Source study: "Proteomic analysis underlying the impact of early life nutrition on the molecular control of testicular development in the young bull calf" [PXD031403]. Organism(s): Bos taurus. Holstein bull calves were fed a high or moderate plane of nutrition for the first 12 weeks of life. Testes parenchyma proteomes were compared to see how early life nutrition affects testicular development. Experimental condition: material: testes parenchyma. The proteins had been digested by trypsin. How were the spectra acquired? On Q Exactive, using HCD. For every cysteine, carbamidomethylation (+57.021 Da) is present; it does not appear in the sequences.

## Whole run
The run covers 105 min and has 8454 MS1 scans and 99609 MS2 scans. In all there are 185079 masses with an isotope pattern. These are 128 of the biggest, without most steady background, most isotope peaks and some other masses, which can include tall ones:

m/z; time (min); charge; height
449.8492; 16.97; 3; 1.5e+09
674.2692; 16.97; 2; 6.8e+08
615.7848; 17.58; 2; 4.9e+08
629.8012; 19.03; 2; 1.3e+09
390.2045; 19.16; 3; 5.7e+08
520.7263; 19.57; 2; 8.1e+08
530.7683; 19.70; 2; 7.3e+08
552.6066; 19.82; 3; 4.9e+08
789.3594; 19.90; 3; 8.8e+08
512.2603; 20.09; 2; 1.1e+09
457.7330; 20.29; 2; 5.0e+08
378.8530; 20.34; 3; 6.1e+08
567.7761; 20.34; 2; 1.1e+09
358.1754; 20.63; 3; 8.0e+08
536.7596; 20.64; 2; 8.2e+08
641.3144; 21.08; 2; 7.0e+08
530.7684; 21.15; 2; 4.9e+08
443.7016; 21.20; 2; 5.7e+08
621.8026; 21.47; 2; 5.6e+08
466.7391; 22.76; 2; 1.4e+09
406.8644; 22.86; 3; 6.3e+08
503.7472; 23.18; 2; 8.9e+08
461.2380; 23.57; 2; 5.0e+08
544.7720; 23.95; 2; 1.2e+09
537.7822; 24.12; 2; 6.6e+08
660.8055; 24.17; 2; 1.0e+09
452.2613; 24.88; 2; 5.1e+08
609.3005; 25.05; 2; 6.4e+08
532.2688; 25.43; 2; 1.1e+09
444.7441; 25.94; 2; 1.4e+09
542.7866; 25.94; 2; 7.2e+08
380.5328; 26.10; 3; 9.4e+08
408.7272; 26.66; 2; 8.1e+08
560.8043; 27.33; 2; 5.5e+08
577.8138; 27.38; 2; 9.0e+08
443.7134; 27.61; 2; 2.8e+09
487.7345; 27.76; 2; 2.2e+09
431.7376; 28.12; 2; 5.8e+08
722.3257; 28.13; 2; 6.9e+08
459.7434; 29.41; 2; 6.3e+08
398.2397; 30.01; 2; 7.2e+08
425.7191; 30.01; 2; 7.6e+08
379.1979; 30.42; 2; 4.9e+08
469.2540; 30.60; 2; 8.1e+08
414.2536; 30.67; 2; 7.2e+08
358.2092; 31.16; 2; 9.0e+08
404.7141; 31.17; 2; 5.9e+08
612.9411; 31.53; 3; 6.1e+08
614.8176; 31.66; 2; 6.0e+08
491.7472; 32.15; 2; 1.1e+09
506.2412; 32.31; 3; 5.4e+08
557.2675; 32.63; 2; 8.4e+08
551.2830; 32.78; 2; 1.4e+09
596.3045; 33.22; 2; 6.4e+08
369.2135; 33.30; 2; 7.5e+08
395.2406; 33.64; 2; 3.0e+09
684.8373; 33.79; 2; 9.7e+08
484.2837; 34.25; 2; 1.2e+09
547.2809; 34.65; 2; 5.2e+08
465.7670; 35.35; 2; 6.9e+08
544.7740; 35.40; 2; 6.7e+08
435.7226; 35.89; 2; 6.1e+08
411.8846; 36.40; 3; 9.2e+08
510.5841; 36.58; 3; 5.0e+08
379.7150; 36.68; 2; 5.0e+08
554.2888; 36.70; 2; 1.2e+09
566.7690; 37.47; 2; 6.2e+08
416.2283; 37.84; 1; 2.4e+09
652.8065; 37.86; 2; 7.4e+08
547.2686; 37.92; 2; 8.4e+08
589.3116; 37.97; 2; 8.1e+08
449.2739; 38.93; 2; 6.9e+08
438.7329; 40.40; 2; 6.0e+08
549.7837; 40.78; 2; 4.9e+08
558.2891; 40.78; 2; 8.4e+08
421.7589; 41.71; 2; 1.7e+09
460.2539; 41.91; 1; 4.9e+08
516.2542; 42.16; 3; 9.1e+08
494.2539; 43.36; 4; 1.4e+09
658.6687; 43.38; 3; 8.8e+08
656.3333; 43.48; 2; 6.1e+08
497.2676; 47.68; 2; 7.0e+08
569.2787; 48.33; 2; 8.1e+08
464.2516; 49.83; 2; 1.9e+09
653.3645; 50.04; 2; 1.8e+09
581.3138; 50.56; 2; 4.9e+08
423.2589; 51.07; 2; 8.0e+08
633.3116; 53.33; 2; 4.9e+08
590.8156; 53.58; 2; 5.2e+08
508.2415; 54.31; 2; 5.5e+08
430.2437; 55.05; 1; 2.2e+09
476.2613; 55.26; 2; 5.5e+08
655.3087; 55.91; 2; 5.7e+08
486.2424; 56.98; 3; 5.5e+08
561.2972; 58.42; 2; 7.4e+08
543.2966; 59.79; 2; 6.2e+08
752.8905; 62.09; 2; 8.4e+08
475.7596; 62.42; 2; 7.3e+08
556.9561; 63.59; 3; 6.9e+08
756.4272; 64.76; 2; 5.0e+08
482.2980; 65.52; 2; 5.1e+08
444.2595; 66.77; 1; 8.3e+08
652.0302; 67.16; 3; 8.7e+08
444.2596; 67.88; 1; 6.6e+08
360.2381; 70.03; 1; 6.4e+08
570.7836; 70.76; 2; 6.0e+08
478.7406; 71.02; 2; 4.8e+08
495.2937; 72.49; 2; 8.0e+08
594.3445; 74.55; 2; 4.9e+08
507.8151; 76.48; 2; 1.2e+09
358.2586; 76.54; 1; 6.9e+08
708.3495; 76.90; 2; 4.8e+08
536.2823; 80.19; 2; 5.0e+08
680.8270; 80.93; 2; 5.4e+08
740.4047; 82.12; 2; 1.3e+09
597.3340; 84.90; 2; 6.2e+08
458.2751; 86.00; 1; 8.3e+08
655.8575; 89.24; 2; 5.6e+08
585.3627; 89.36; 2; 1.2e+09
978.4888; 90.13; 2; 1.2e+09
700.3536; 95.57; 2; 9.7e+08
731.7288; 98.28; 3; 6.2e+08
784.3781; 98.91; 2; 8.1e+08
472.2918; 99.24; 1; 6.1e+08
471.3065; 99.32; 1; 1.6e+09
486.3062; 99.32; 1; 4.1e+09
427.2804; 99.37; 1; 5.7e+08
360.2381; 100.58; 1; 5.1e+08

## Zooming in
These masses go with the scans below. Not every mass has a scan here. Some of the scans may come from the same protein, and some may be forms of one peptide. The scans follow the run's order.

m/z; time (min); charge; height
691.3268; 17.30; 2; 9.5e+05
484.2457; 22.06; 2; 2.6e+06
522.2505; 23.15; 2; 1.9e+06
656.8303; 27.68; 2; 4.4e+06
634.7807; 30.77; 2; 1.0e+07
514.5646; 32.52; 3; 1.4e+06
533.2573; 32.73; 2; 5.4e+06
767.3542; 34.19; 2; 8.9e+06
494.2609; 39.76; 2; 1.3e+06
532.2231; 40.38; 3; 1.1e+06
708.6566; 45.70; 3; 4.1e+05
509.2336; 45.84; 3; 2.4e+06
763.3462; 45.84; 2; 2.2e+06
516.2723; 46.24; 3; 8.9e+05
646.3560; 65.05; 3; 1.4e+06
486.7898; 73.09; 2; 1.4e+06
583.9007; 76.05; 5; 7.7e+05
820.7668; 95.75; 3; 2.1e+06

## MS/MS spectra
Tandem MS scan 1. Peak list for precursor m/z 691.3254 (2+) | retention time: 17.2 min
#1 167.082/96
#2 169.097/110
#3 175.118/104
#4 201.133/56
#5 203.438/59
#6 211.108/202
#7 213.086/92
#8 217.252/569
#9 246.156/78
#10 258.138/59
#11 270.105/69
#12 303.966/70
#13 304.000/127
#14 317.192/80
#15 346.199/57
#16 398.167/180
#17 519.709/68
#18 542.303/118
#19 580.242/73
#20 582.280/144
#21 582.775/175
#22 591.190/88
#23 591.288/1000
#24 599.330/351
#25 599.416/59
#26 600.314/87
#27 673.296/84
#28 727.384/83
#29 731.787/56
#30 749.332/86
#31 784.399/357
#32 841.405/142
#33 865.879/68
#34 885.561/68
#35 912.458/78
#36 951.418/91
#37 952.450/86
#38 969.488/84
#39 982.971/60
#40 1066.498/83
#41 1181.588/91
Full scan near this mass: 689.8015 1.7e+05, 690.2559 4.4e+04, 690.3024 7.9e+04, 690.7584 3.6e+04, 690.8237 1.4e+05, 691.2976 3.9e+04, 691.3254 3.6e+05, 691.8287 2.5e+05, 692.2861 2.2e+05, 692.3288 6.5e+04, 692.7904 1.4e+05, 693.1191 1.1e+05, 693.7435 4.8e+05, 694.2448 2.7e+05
Putative peptide: EAPDGQGQGPQAAR (99%)
Source protein: Protein phosphatase 1 regulatory subunit (PPP1R12C, A0A3Q1LWP2)
Assignments: internal-AP 169.097, y1 175.118, internal-PD 213.086, y2 246.156, y3 317.192, internal-PDGQ 398.167, y5 542.303, b6-H2O 580.242, y12-H2O(2+) 582.280, y12-NH3(2+) 582.775, y12(2+) 591.288, y6 599.330, y7 727.384, y8 784.399, y9 912.458, y10-NH3 952.450, y10 969.488, y11-H2O 1066.498

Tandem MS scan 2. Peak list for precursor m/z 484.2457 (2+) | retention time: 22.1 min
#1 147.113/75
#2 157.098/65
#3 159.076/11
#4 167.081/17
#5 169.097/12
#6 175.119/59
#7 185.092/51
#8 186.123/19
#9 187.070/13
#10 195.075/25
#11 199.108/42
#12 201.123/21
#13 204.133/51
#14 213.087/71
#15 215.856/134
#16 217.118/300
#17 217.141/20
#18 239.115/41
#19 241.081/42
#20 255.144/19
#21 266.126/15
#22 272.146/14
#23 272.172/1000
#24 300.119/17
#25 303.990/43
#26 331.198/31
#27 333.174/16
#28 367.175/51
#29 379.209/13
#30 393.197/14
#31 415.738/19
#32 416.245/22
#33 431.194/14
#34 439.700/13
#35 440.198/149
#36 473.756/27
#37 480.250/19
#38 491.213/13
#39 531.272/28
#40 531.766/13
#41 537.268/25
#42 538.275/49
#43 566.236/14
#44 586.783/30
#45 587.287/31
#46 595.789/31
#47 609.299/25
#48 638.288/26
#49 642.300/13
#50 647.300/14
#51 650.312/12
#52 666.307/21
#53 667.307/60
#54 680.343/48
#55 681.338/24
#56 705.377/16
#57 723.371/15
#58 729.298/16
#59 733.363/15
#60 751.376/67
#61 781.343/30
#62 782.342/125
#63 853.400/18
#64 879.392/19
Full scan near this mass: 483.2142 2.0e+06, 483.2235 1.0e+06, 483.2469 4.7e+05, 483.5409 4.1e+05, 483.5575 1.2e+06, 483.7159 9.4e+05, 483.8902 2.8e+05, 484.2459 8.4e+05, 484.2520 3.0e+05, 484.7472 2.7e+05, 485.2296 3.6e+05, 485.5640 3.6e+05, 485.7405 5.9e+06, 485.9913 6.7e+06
Putative peptide: THQIEAAPT (99%)
Source protein: Sterol carrier protein 2 (SCP2, P07857)
Assignments: y2-H2O 199.108, y2 217.118, b2 239.115, b3 367.175, b4 480.250, b5 609.299, b6 680.343, b7-H2O 733.363, b7 751.376

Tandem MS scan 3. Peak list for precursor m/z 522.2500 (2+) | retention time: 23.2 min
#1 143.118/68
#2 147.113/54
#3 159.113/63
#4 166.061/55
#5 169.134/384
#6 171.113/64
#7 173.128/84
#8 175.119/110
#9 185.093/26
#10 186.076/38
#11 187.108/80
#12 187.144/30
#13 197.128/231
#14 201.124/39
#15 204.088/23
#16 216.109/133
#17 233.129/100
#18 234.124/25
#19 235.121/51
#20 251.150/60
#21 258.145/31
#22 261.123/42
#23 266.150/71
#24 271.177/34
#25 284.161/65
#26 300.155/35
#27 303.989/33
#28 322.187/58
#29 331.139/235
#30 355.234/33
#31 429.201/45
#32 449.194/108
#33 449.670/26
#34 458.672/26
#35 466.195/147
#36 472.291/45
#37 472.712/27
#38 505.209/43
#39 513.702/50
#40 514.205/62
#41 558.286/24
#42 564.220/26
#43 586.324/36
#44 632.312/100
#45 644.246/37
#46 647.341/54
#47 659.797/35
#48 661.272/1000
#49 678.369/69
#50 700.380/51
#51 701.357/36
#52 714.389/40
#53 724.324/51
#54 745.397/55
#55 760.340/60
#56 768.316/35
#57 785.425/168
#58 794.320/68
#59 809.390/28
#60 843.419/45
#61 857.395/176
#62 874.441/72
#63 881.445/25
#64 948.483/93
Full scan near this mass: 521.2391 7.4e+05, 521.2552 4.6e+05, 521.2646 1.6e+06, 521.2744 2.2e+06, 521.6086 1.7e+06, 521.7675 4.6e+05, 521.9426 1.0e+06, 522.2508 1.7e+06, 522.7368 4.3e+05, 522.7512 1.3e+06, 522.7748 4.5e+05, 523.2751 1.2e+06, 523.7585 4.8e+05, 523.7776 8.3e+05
Putative peptide: VSPVPDNCR (99%)
Source protein: Diphthine--ammonia ligase (DPH6, Q2HJF5)
Assignments: a2 159.113, y1 175.119, b2 187.108, b3-H2O 266.150, b3 284.161, y5(2+) 331.139, y7(2+) 429.201, y3 449.194, y8(2+) 472.712, y4 564.220, y5-NH3 644.246, y5 661.272, y6 760.340, y7 857.395

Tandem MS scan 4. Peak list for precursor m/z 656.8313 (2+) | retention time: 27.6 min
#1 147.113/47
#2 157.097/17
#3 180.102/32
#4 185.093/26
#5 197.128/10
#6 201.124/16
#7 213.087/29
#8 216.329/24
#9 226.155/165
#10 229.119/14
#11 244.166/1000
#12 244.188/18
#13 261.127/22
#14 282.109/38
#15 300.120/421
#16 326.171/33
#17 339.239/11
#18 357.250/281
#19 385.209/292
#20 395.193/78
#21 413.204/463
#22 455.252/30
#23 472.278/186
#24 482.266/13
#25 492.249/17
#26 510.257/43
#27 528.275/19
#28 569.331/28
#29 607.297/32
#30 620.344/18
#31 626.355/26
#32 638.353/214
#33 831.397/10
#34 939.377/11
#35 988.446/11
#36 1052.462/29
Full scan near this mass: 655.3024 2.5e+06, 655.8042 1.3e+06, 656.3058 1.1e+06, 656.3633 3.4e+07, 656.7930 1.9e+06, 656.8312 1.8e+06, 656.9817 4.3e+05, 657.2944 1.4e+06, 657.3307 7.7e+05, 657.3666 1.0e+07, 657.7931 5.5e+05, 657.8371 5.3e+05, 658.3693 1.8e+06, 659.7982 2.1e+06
Putative peptide: FESTDLDMLIK with an M+1 precursor (30%); VPGVESTDGPAQR (30%)
Source protein: Nucleobindin 2 (NUCB2, F6Q8A8), if the peptide is right
Assignments, assuming the first: y1 147.113, b8 939.377, b9 1052.462

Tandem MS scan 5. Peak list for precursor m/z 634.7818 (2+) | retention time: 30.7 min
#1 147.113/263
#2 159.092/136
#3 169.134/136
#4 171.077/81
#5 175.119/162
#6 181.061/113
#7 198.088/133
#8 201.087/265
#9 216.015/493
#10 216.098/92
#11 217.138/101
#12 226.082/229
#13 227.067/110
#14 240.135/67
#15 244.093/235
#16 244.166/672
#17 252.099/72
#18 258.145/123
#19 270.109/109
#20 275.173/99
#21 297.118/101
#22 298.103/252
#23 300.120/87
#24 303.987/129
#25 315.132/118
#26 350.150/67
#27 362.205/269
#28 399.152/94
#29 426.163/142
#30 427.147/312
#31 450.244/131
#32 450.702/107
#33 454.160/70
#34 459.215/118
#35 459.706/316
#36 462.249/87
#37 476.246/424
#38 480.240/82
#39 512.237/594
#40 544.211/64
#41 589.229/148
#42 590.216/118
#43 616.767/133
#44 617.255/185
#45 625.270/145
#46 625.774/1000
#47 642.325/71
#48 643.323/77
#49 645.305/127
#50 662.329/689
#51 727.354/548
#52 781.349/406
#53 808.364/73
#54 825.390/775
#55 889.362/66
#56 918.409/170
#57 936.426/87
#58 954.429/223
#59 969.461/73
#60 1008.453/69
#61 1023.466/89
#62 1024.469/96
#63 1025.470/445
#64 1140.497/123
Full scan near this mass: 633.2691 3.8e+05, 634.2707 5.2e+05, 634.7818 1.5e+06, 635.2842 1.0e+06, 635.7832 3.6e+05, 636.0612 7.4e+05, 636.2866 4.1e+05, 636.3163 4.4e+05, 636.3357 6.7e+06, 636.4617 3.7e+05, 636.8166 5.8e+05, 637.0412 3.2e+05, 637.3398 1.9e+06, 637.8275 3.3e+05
Putative peptide: QDAEYWNSQK (99%)
Source protein: DR-beta chain (Q30263)
Assignments: y1 147.113, immonium W 159.092, internal-AE 201.087, a2 216.098, b2-H2O 226.082, b2-NH3 227.067, b2 244.093, y2-NH3 258.145, y2 275.173, b3-H2O 297.118, b3-NH3 298.103, b3 315.132, internal-YW 350.150, y3 362.205, b4-H2O 426.163, b4-NH3 427.147, y4-NH3 459.215, y4 476.246, b5-H2O 589.229, b5-NH3 590.216, precursor-H2O(2+) 625.774, y5-NH3 645.305, y5 662.329, y6-NH3 808.364, y6 825.390, y7-H2O 936.426, y7 954.429, y8-NH3 1008.453, y8 1025.470, y9 1140.497

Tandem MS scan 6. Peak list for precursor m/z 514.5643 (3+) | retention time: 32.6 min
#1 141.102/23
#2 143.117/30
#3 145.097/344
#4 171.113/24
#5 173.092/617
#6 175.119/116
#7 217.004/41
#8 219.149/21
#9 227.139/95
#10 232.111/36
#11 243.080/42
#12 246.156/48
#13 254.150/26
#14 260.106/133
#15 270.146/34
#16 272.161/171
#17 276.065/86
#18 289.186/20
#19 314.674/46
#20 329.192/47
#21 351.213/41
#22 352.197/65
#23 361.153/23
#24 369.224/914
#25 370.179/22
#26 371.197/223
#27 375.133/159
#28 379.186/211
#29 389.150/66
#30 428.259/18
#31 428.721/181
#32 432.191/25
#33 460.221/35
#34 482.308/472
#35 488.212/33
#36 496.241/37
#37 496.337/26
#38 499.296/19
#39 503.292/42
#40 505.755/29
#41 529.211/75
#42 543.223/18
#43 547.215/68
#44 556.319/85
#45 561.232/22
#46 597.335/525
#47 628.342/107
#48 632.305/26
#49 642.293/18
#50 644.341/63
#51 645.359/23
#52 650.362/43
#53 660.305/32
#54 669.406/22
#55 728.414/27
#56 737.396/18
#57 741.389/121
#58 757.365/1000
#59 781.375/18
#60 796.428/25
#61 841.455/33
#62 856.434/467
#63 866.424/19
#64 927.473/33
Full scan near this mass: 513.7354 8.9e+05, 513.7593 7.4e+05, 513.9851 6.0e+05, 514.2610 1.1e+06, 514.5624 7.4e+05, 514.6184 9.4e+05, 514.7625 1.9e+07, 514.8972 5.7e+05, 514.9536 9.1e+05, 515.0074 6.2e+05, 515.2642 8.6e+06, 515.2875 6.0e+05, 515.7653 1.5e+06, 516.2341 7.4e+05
Putative peptide: HNYGGM(ox)ESFTVQR (90%)
Source protein: DR-beta chain (Q30263)
Assignments: y1 175.119, y4 503.292, b5 529.211, y5 650.362, y6 737.396, y7 866.424
Likely co-fragmented peptide: TAVCDIPPR (2+), giving b2 173.092, b3 272.161, y3 369.224, b4 432.191, y4 482.308, b5 547.215, y5 597.335, y6 757.365, y7 856.434, y8 927.473

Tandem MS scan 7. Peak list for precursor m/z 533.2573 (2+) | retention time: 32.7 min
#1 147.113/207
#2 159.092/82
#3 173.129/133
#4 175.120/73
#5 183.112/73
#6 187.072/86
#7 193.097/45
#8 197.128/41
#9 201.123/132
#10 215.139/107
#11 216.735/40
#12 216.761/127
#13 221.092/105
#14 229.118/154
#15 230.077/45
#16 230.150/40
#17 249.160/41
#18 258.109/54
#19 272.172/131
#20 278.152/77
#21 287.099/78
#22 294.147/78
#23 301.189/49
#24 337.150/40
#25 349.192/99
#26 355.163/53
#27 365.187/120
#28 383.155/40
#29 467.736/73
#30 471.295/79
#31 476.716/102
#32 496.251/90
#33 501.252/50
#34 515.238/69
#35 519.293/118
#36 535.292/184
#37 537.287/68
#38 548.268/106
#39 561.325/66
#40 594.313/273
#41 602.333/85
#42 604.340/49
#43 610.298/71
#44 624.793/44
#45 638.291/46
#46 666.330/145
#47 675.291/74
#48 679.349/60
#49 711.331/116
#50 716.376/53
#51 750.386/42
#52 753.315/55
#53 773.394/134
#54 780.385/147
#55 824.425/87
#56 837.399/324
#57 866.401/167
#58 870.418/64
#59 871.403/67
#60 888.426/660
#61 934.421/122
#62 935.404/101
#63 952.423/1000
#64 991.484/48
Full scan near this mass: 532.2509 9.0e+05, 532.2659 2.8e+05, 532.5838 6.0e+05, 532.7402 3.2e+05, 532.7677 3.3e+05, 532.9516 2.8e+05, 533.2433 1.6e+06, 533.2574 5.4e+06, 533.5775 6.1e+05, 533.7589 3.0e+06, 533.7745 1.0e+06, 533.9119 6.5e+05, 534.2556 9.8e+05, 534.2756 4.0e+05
Putative peptide: IN(deam)GNMGLAM(ox)K (90%); IN(deam)GNM(ox)GLAMK (10%)
Source protein: Sterol carrier protein 2 (SCP2, P07857)
Assignments, assuming the first: y1 147.113, a2 201.123, b2 229.118, y2-CH4SO 230.150, internal-N(deam)GN 287.099, y2 294.147, y3-CH4SO 301.189, y3 365.187, b4-NH3 383.155, y5-CH4SO 471.295, y9(2+) 476.716, y5 535.292, y6-CH4SO 602.333, y6 666.330, y7-CH4SO 716.376, y8-CH4SO 773.394, y7 780.385, y8 837.399, y9-CH4SO 888.426, y9-NH3 935.404, y9 952.423

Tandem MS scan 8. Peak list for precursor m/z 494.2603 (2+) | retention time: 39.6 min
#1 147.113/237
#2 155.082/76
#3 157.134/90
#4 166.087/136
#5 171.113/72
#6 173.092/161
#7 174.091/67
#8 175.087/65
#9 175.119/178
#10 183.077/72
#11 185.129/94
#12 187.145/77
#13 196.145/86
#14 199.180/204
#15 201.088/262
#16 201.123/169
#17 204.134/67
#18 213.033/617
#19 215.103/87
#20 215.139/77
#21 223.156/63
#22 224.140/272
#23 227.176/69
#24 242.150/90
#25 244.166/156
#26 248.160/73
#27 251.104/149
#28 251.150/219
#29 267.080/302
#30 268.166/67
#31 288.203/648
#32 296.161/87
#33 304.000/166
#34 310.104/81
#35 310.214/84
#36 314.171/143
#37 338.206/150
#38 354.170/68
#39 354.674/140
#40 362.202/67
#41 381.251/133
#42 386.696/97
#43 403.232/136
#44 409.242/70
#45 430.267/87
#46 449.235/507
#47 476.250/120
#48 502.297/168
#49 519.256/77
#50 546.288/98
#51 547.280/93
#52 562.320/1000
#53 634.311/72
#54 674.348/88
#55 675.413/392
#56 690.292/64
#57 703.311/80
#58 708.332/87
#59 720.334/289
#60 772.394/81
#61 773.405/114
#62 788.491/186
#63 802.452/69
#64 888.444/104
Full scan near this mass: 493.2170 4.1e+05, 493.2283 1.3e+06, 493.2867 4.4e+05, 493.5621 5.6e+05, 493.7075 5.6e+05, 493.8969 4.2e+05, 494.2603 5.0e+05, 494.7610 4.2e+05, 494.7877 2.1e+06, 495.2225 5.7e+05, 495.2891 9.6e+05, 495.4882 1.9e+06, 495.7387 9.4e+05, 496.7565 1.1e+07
Putative peptide: VDVQELER (90%)
Source protein: von Willebrand factor (VWF, A0AAA9SUN5)
Assignments: y1 175.119, b2 215.103, b3-H2O 296.161, b3 314.171, y4 546.288, y5 674.348, y7 888.444
Likely co-fragmented peptide: EALIISNTK (2+), giving y1 147.113, b2 201.088, y2 248.160, y3 362.202, y4 449.235, y5 562.320, y7 788.491

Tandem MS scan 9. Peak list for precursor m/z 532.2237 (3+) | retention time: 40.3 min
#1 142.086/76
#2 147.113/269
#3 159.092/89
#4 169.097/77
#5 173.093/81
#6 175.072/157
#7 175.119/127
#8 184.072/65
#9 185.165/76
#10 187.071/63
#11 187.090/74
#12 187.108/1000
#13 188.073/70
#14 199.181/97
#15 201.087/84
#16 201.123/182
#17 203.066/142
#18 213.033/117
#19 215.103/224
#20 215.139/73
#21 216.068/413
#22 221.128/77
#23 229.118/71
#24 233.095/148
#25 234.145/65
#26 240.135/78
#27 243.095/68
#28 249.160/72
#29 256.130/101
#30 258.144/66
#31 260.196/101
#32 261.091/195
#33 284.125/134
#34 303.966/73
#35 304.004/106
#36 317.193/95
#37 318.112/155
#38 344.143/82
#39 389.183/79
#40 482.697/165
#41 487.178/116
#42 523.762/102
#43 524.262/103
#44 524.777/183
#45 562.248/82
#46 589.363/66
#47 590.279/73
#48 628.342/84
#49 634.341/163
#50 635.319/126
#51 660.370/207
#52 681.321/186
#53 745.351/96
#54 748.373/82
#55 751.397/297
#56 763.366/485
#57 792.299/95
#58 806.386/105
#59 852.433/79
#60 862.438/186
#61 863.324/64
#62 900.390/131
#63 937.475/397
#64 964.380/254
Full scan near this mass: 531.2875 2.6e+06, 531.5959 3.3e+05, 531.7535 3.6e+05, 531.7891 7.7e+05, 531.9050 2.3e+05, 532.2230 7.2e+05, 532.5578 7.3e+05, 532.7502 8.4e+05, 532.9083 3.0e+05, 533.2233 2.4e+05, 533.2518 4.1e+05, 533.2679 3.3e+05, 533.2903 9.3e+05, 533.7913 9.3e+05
Putative peptide: DVMEGVTADDHM(ox)MK (45%); DVMEGVTADDHMM(ox)K (40%)
Source protein: DBIRD complex subunit ZNF326 (ZNF326, F1MJM0)
Assignments, assuming the first: y1 147.113, a2 187.108, b2 215.103, internal-GVT-H2O 240.135, internal-GVT 258.144, internal-MEG 318.112, y8(2+) 482.697, y4 562.248, y6 792.299, y8-CH4SO 900.390, y8 964.380

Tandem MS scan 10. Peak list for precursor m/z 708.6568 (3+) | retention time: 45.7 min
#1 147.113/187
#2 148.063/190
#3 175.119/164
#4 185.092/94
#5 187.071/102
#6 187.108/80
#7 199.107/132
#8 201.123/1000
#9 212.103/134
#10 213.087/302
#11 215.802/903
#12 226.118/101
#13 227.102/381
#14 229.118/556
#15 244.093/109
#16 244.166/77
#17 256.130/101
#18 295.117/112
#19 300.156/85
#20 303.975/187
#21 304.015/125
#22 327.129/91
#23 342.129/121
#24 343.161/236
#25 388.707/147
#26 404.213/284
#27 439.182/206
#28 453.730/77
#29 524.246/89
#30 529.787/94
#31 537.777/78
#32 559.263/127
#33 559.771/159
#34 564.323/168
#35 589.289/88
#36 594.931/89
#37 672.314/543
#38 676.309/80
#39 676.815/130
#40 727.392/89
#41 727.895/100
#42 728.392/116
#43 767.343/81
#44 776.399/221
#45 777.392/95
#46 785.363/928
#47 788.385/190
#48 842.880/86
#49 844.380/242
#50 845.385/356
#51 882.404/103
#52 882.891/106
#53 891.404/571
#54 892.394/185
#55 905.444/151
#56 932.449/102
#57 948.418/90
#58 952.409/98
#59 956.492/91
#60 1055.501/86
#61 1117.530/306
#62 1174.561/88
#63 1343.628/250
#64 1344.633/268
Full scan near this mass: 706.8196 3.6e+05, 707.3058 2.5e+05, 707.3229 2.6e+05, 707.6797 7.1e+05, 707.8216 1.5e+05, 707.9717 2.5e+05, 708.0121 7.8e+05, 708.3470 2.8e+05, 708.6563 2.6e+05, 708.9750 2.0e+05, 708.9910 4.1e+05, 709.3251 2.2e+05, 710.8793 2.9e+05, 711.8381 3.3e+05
Putative peptide: DLNPDPEPEPDEPDGGFRK (99%)
Source protein: Protein phosphatase 1 regulatory subunit (PPP1R12C, A0A3Q1LWP2)
Assignments: y1 147.113, internal-PD-CO 185.092, internal-PE-CO 199.107, a2 201.123, internal-NP 212.103, internal-PD 213.087, internal-PE 227.102, b2 229.118, internal-NPD 327.129, internal-DPE 342.129, b3 343.161, y7(2+) 388.707, internal-PDPE 439.182, y10(2+) 559.263, y5 564.323, y12(2+) 672.314, y7 776.399, y14(2+) 785.363, y15(2+) 842.880, y16-H2O(2+) 882.404, y16-NH3(2+) 882.891, y16(2+) 891.404, y8 905.444, y17(2+) 948.418, y10 1117.530, y12 1343.628, y12 13C 1344.633

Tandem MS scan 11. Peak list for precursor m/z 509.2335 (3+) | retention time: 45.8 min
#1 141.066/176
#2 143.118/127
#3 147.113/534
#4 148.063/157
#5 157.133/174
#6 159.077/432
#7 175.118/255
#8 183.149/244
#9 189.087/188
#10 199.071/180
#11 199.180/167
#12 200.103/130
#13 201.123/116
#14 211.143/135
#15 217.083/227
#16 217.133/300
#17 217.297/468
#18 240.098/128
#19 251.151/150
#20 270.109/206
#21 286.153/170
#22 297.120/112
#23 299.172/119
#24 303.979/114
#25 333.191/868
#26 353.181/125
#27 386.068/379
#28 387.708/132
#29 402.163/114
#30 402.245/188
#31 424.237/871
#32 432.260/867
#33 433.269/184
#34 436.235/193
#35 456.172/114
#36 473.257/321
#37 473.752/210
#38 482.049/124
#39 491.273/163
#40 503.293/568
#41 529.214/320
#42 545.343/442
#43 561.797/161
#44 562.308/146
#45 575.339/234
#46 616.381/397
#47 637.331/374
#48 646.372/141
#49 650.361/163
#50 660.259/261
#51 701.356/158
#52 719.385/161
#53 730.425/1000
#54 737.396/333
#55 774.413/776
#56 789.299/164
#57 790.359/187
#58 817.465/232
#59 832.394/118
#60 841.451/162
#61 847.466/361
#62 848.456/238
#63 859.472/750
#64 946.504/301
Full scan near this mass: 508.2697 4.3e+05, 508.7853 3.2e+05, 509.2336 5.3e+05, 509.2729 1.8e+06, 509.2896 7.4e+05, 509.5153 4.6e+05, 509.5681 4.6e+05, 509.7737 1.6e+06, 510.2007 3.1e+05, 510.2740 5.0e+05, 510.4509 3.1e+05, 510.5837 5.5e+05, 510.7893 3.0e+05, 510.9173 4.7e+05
Relative to scan 6, the neutral mass is about 15.99 Da lighter. Shared peaks include scan 6's b5, y1, y4, y5 and y6.
Putative peptide: HNYGGMESFTVQR (90%)
Source protein: DR-beta chain (Q30263)
Assignments: y1 175.118, y2-NH3 286.153, y3 402.245, y4 503.293, b5 529.214, y5 650.361, b6 660.259, y6-H2O 719.385, y6 737.396, b7 789.299
Likely co-fragmented peptide: ASENAIVWK (2+), giving y1 147.113, b2 159.077, y2 333.191, b4 402.163, y3 432.260, y4 545.343, y5 616.381, y6 730.425, y7 859.472, y8 946.504

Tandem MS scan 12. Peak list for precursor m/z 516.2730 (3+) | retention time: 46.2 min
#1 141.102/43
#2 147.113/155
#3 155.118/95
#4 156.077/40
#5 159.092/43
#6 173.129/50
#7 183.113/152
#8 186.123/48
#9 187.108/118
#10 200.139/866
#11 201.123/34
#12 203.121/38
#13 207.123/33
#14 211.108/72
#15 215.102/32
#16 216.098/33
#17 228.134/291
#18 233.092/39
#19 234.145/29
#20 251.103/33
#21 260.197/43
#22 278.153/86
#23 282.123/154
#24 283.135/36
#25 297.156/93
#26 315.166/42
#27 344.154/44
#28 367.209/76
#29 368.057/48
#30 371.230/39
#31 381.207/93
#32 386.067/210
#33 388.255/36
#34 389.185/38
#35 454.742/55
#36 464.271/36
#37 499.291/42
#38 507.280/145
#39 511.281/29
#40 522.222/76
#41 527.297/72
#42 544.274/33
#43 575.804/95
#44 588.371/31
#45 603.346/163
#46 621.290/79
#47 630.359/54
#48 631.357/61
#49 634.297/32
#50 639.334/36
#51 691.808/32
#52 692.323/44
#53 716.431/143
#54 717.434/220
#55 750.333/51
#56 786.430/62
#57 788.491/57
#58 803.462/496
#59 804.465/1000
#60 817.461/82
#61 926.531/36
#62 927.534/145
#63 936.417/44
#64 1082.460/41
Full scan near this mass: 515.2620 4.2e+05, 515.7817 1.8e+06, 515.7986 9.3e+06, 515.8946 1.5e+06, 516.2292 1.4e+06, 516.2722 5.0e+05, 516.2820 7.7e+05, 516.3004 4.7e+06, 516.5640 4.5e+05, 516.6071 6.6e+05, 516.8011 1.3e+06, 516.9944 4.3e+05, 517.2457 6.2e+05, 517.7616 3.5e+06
Putative peptide: REIQPHFLEYSK (75%)
Source protein: DR-beta chain (Q30263), if the peptide is right
Assignments: y1 147.113, y2 234.145, b6(2+) 381.207, b7(2+) 454.742, b8(2+) 511.281, b4 527.297, b9(2+) 575.804, y5 639.334

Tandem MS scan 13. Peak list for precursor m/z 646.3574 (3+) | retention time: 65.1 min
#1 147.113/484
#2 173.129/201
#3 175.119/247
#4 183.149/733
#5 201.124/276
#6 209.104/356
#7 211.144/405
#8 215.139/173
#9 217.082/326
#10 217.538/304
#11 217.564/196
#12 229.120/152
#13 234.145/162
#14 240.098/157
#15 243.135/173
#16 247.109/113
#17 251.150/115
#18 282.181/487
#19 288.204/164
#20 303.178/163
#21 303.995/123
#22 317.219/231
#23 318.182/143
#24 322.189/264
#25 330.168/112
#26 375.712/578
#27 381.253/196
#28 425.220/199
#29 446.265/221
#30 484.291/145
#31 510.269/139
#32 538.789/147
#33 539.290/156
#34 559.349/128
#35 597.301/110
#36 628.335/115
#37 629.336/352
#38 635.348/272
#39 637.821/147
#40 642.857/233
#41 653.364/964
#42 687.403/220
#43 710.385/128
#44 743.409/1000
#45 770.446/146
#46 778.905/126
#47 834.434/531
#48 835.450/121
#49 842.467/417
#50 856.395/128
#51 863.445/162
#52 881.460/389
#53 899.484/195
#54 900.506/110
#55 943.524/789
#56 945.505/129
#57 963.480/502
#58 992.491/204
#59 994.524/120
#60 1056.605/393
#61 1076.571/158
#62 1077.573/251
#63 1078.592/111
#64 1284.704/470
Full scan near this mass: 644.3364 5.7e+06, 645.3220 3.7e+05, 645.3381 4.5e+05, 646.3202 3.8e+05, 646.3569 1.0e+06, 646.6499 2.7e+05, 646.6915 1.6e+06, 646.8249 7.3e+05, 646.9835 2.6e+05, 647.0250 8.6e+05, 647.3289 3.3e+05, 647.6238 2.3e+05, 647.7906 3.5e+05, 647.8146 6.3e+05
Putative peptide: PIAVGSQPMLTVGTTHISK (99%)
Source protein: Endoplasmic reticulum lectin (ERLEC1, A0AAA9SSZ3)
Assignments: y1 147.113, internal-TV-CO 173.129, a2 183.149, internal-TV 201.124, b2 211.144, internal-LT 215.139, y2 234.145, internal-HI 251.150, b3 282.181, b4 381.253, y4 484.291, b7-H2O 635.348, y12(2+) 642.857, b7 653.364, y7 743.409, y15(2+) 778.905, y8 842.467, b9-H2O 863.445, b9 881.460, y9 943.524, b10 994.524, y10 1056.605, b11-H2O 1077.573, y12 1284.704

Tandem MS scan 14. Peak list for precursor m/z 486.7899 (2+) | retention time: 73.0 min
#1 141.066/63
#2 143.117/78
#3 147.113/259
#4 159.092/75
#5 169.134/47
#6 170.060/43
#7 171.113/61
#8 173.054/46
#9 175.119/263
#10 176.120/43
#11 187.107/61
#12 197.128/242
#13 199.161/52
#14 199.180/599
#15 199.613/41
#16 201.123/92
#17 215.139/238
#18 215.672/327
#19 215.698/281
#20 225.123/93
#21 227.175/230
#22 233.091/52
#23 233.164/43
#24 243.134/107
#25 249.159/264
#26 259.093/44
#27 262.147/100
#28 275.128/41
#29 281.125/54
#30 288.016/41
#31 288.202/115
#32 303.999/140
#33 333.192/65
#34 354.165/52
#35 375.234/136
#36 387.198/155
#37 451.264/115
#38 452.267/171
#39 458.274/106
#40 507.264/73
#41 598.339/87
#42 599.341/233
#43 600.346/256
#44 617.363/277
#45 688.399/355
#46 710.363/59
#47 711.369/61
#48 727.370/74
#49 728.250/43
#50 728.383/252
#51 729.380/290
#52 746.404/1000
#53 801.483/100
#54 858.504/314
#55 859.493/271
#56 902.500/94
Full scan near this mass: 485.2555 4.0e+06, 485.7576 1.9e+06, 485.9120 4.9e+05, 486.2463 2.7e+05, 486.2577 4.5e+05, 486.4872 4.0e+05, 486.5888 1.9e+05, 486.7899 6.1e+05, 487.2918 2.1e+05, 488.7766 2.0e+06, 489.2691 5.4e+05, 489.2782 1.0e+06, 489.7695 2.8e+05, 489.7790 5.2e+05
Putative peptide: LLEELLSR (99%)
Source protein: Exocyst complex component 2 (EXOC2, E1BDW9)
Assignments: y1 175.119, y1 13C 176.120, a2 199.180, internal-LS 201.123, internal-LE-CO 215.139, internal-LE-H2O 225.123, b2 227.175, internal-LE 243.134, internal-EE 259.093, y2 262.147, y3 375.234, b5 598.339, y5 617.363, y6-H2O 728.383, y6-NH3 729.380, y6 746.404, y7 859.493

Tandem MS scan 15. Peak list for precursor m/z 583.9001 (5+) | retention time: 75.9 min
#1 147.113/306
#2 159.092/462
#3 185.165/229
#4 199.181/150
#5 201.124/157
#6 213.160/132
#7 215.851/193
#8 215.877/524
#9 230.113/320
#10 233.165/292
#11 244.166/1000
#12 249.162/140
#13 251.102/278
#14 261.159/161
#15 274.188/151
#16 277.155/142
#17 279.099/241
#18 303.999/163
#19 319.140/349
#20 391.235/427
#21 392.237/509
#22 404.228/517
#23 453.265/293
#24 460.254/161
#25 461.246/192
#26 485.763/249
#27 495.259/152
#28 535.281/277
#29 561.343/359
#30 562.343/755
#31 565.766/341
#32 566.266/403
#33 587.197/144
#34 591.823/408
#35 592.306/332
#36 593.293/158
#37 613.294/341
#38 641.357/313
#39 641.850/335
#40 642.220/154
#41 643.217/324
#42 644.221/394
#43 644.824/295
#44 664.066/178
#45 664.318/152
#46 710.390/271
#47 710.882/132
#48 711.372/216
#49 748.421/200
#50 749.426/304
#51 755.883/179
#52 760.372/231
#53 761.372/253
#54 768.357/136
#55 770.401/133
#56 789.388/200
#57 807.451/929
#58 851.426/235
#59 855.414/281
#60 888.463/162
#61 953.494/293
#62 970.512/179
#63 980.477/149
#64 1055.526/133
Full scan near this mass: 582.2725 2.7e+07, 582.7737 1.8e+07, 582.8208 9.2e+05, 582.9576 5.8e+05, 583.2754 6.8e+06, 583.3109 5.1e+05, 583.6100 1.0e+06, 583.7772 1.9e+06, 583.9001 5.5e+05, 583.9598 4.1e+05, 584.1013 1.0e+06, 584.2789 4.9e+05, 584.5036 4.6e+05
Putative peptide: TQPLQHHNLLVCSVNGFYPGHIEVR (90%)
Source protein: DR-beta chain (Q30263)
Assignments: b2 230.113, y2 274.188, internal-NGF 319.140, y7(2+) 404.228, y8(2+) 485.763, b9(2+) 535.281, b10(2+) 591.823, b11(2+) 641.357, y11(2+) 644.824, y6 710.390, b13-H2O(2+) 755.883, y7 807.451, y8-NH3 953.494, y8 970.512

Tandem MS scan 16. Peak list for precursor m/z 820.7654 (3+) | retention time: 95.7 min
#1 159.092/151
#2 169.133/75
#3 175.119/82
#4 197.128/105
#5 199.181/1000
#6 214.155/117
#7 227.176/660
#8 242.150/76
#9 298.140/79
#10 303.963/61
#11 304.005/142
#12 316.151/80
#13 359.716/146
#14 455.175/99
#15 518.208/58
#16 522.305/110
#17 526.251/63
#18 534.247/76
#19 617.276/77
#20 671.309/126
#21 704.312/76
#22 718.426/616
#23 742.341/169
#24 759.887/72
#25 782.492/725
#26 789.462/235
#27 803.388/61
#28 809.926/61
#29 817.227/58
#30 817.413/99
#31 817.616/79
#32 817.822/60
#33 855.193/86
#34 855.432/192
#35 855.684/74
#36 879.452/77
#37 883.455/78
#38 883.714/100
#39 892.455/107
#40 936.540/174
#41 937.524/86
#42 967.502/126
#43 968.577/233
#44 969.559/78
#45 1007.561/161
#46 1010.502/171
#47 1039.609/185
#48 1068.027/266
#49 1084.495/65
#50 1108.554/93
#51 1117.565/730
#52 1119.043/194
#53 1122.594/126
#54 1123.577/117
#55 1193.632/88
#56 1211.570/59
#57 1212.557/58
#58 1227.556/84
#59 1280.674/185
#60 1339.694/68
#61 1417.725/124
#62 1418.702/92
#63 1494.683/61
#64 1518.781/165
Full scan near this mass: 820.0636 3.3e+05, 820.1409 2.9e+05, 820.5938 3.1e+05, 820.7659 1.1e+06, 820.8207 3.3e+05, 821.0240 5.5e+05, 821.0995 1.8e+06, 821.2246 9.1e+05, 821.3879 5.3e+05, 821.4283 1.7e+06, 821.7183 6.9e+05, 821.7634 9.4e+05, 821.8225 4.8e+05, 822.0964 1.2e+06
Putative peptide: IIVDSSEVVTHSADAFAPVAYLR (99%)
Source protein: Diphthine--ammonia ligase (DPH6, Q2HJF5)
Assignments: internal-PV-CO 169.133, y1 175.119, internal-PV 197.128, a2 199.181, b2 227.176, internal-SEV-H2O 298.140, internal-SEV 316.151, y6(2+) 359.716, y4 522.305, y6 718.426, y14(2+) 759.887, y7 789.462, y8 936.540, y9 1007.561, y19(2+) 1010.502, y20(2+) 1068.027, y21-H2O(2+) 1108.554, y21(2+) 1117.565, y10 1122.594, y11 1193.632, y12 1280.674, y13 1417.725, y14 1518.781

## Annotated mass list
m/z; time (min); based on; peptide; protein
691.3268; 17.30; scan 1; EAPDGQGQGPQAAR; PPP1R12C
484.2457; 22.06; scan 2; THQIEAAPT; SCP2
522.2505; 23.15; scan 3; VSPVPDNCR; DPH6
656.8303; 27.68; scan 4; FESTDLDMLIK with an M+1 precursor (only a guess); NUCB2, if the peptide is right
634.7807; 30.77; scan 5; QDAEYWNSQK; DR-beta chain (Q30263)
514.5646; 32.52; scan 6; HNYGGM(ox)ESFTVQR; DR-beta chain (Q30263)
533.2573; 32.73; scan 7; IN(deam)GNMGLAM(ox)K (site uncertain); SCP2
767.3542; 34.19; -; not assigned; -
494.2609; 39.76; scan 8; VDVQELER; VWF
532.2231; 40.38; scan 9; DVMEGVTADDHM(ox)MK (site uncertain); ZNF326
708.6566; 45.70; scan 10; DLNPDPEPEPDEPDGGFRK; PPP1R12C
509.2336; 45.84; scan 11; HNYGGMESFTVQR; DR-beta chain (Q30263)
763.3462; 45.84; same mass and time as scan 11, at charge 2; HNYGGMESFTVQR; DR-beta chain (Q30263)
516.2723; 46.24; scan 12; REIQPHFLEYSK (uncertain); DR-beta chain (Q30263), if the peptide is right
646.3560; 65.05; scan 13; PIAVGSQPMLTVGTTHISK; ERLEC1
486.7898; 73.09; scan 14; LLEELLSR; EXOC2
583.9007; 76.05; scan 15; TQPLQHHNLLVCSVNGFYPGHIEVR; DR-beta chain (Q30263)
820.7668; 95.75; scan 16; IIVDSSEVVTHSADAFAPVAYLR; DPH6

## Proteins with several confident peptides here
- Scans 1 and 10: 2 peptides of Protein phosphatase 1 regulatory subunit (PPP1R12C, A0A3Q1LWP2). These scans cover residues 611-624 and 667-685 of its 782 residues.
- Scans 2 and 7: 2 peptides of Sterol carrier protein 2 (SCP2, P07857). These scans cover residues 412-420 and 521-530 of its 543 residues.
- Scans 3 and 16: 2 peptides of Diphthine--ammonia ligase (DPH6, Q2HJF5). These scans cover residues 219-241 and 251-259 of its 267 residues.
- Scans 5, 6, 11 and 15: 3 peptides of DR-beta chain (Q30263). These scans cover residues 85-94, 110-122 and 135-159 of its 266 residues. Scan 12 may belong here too.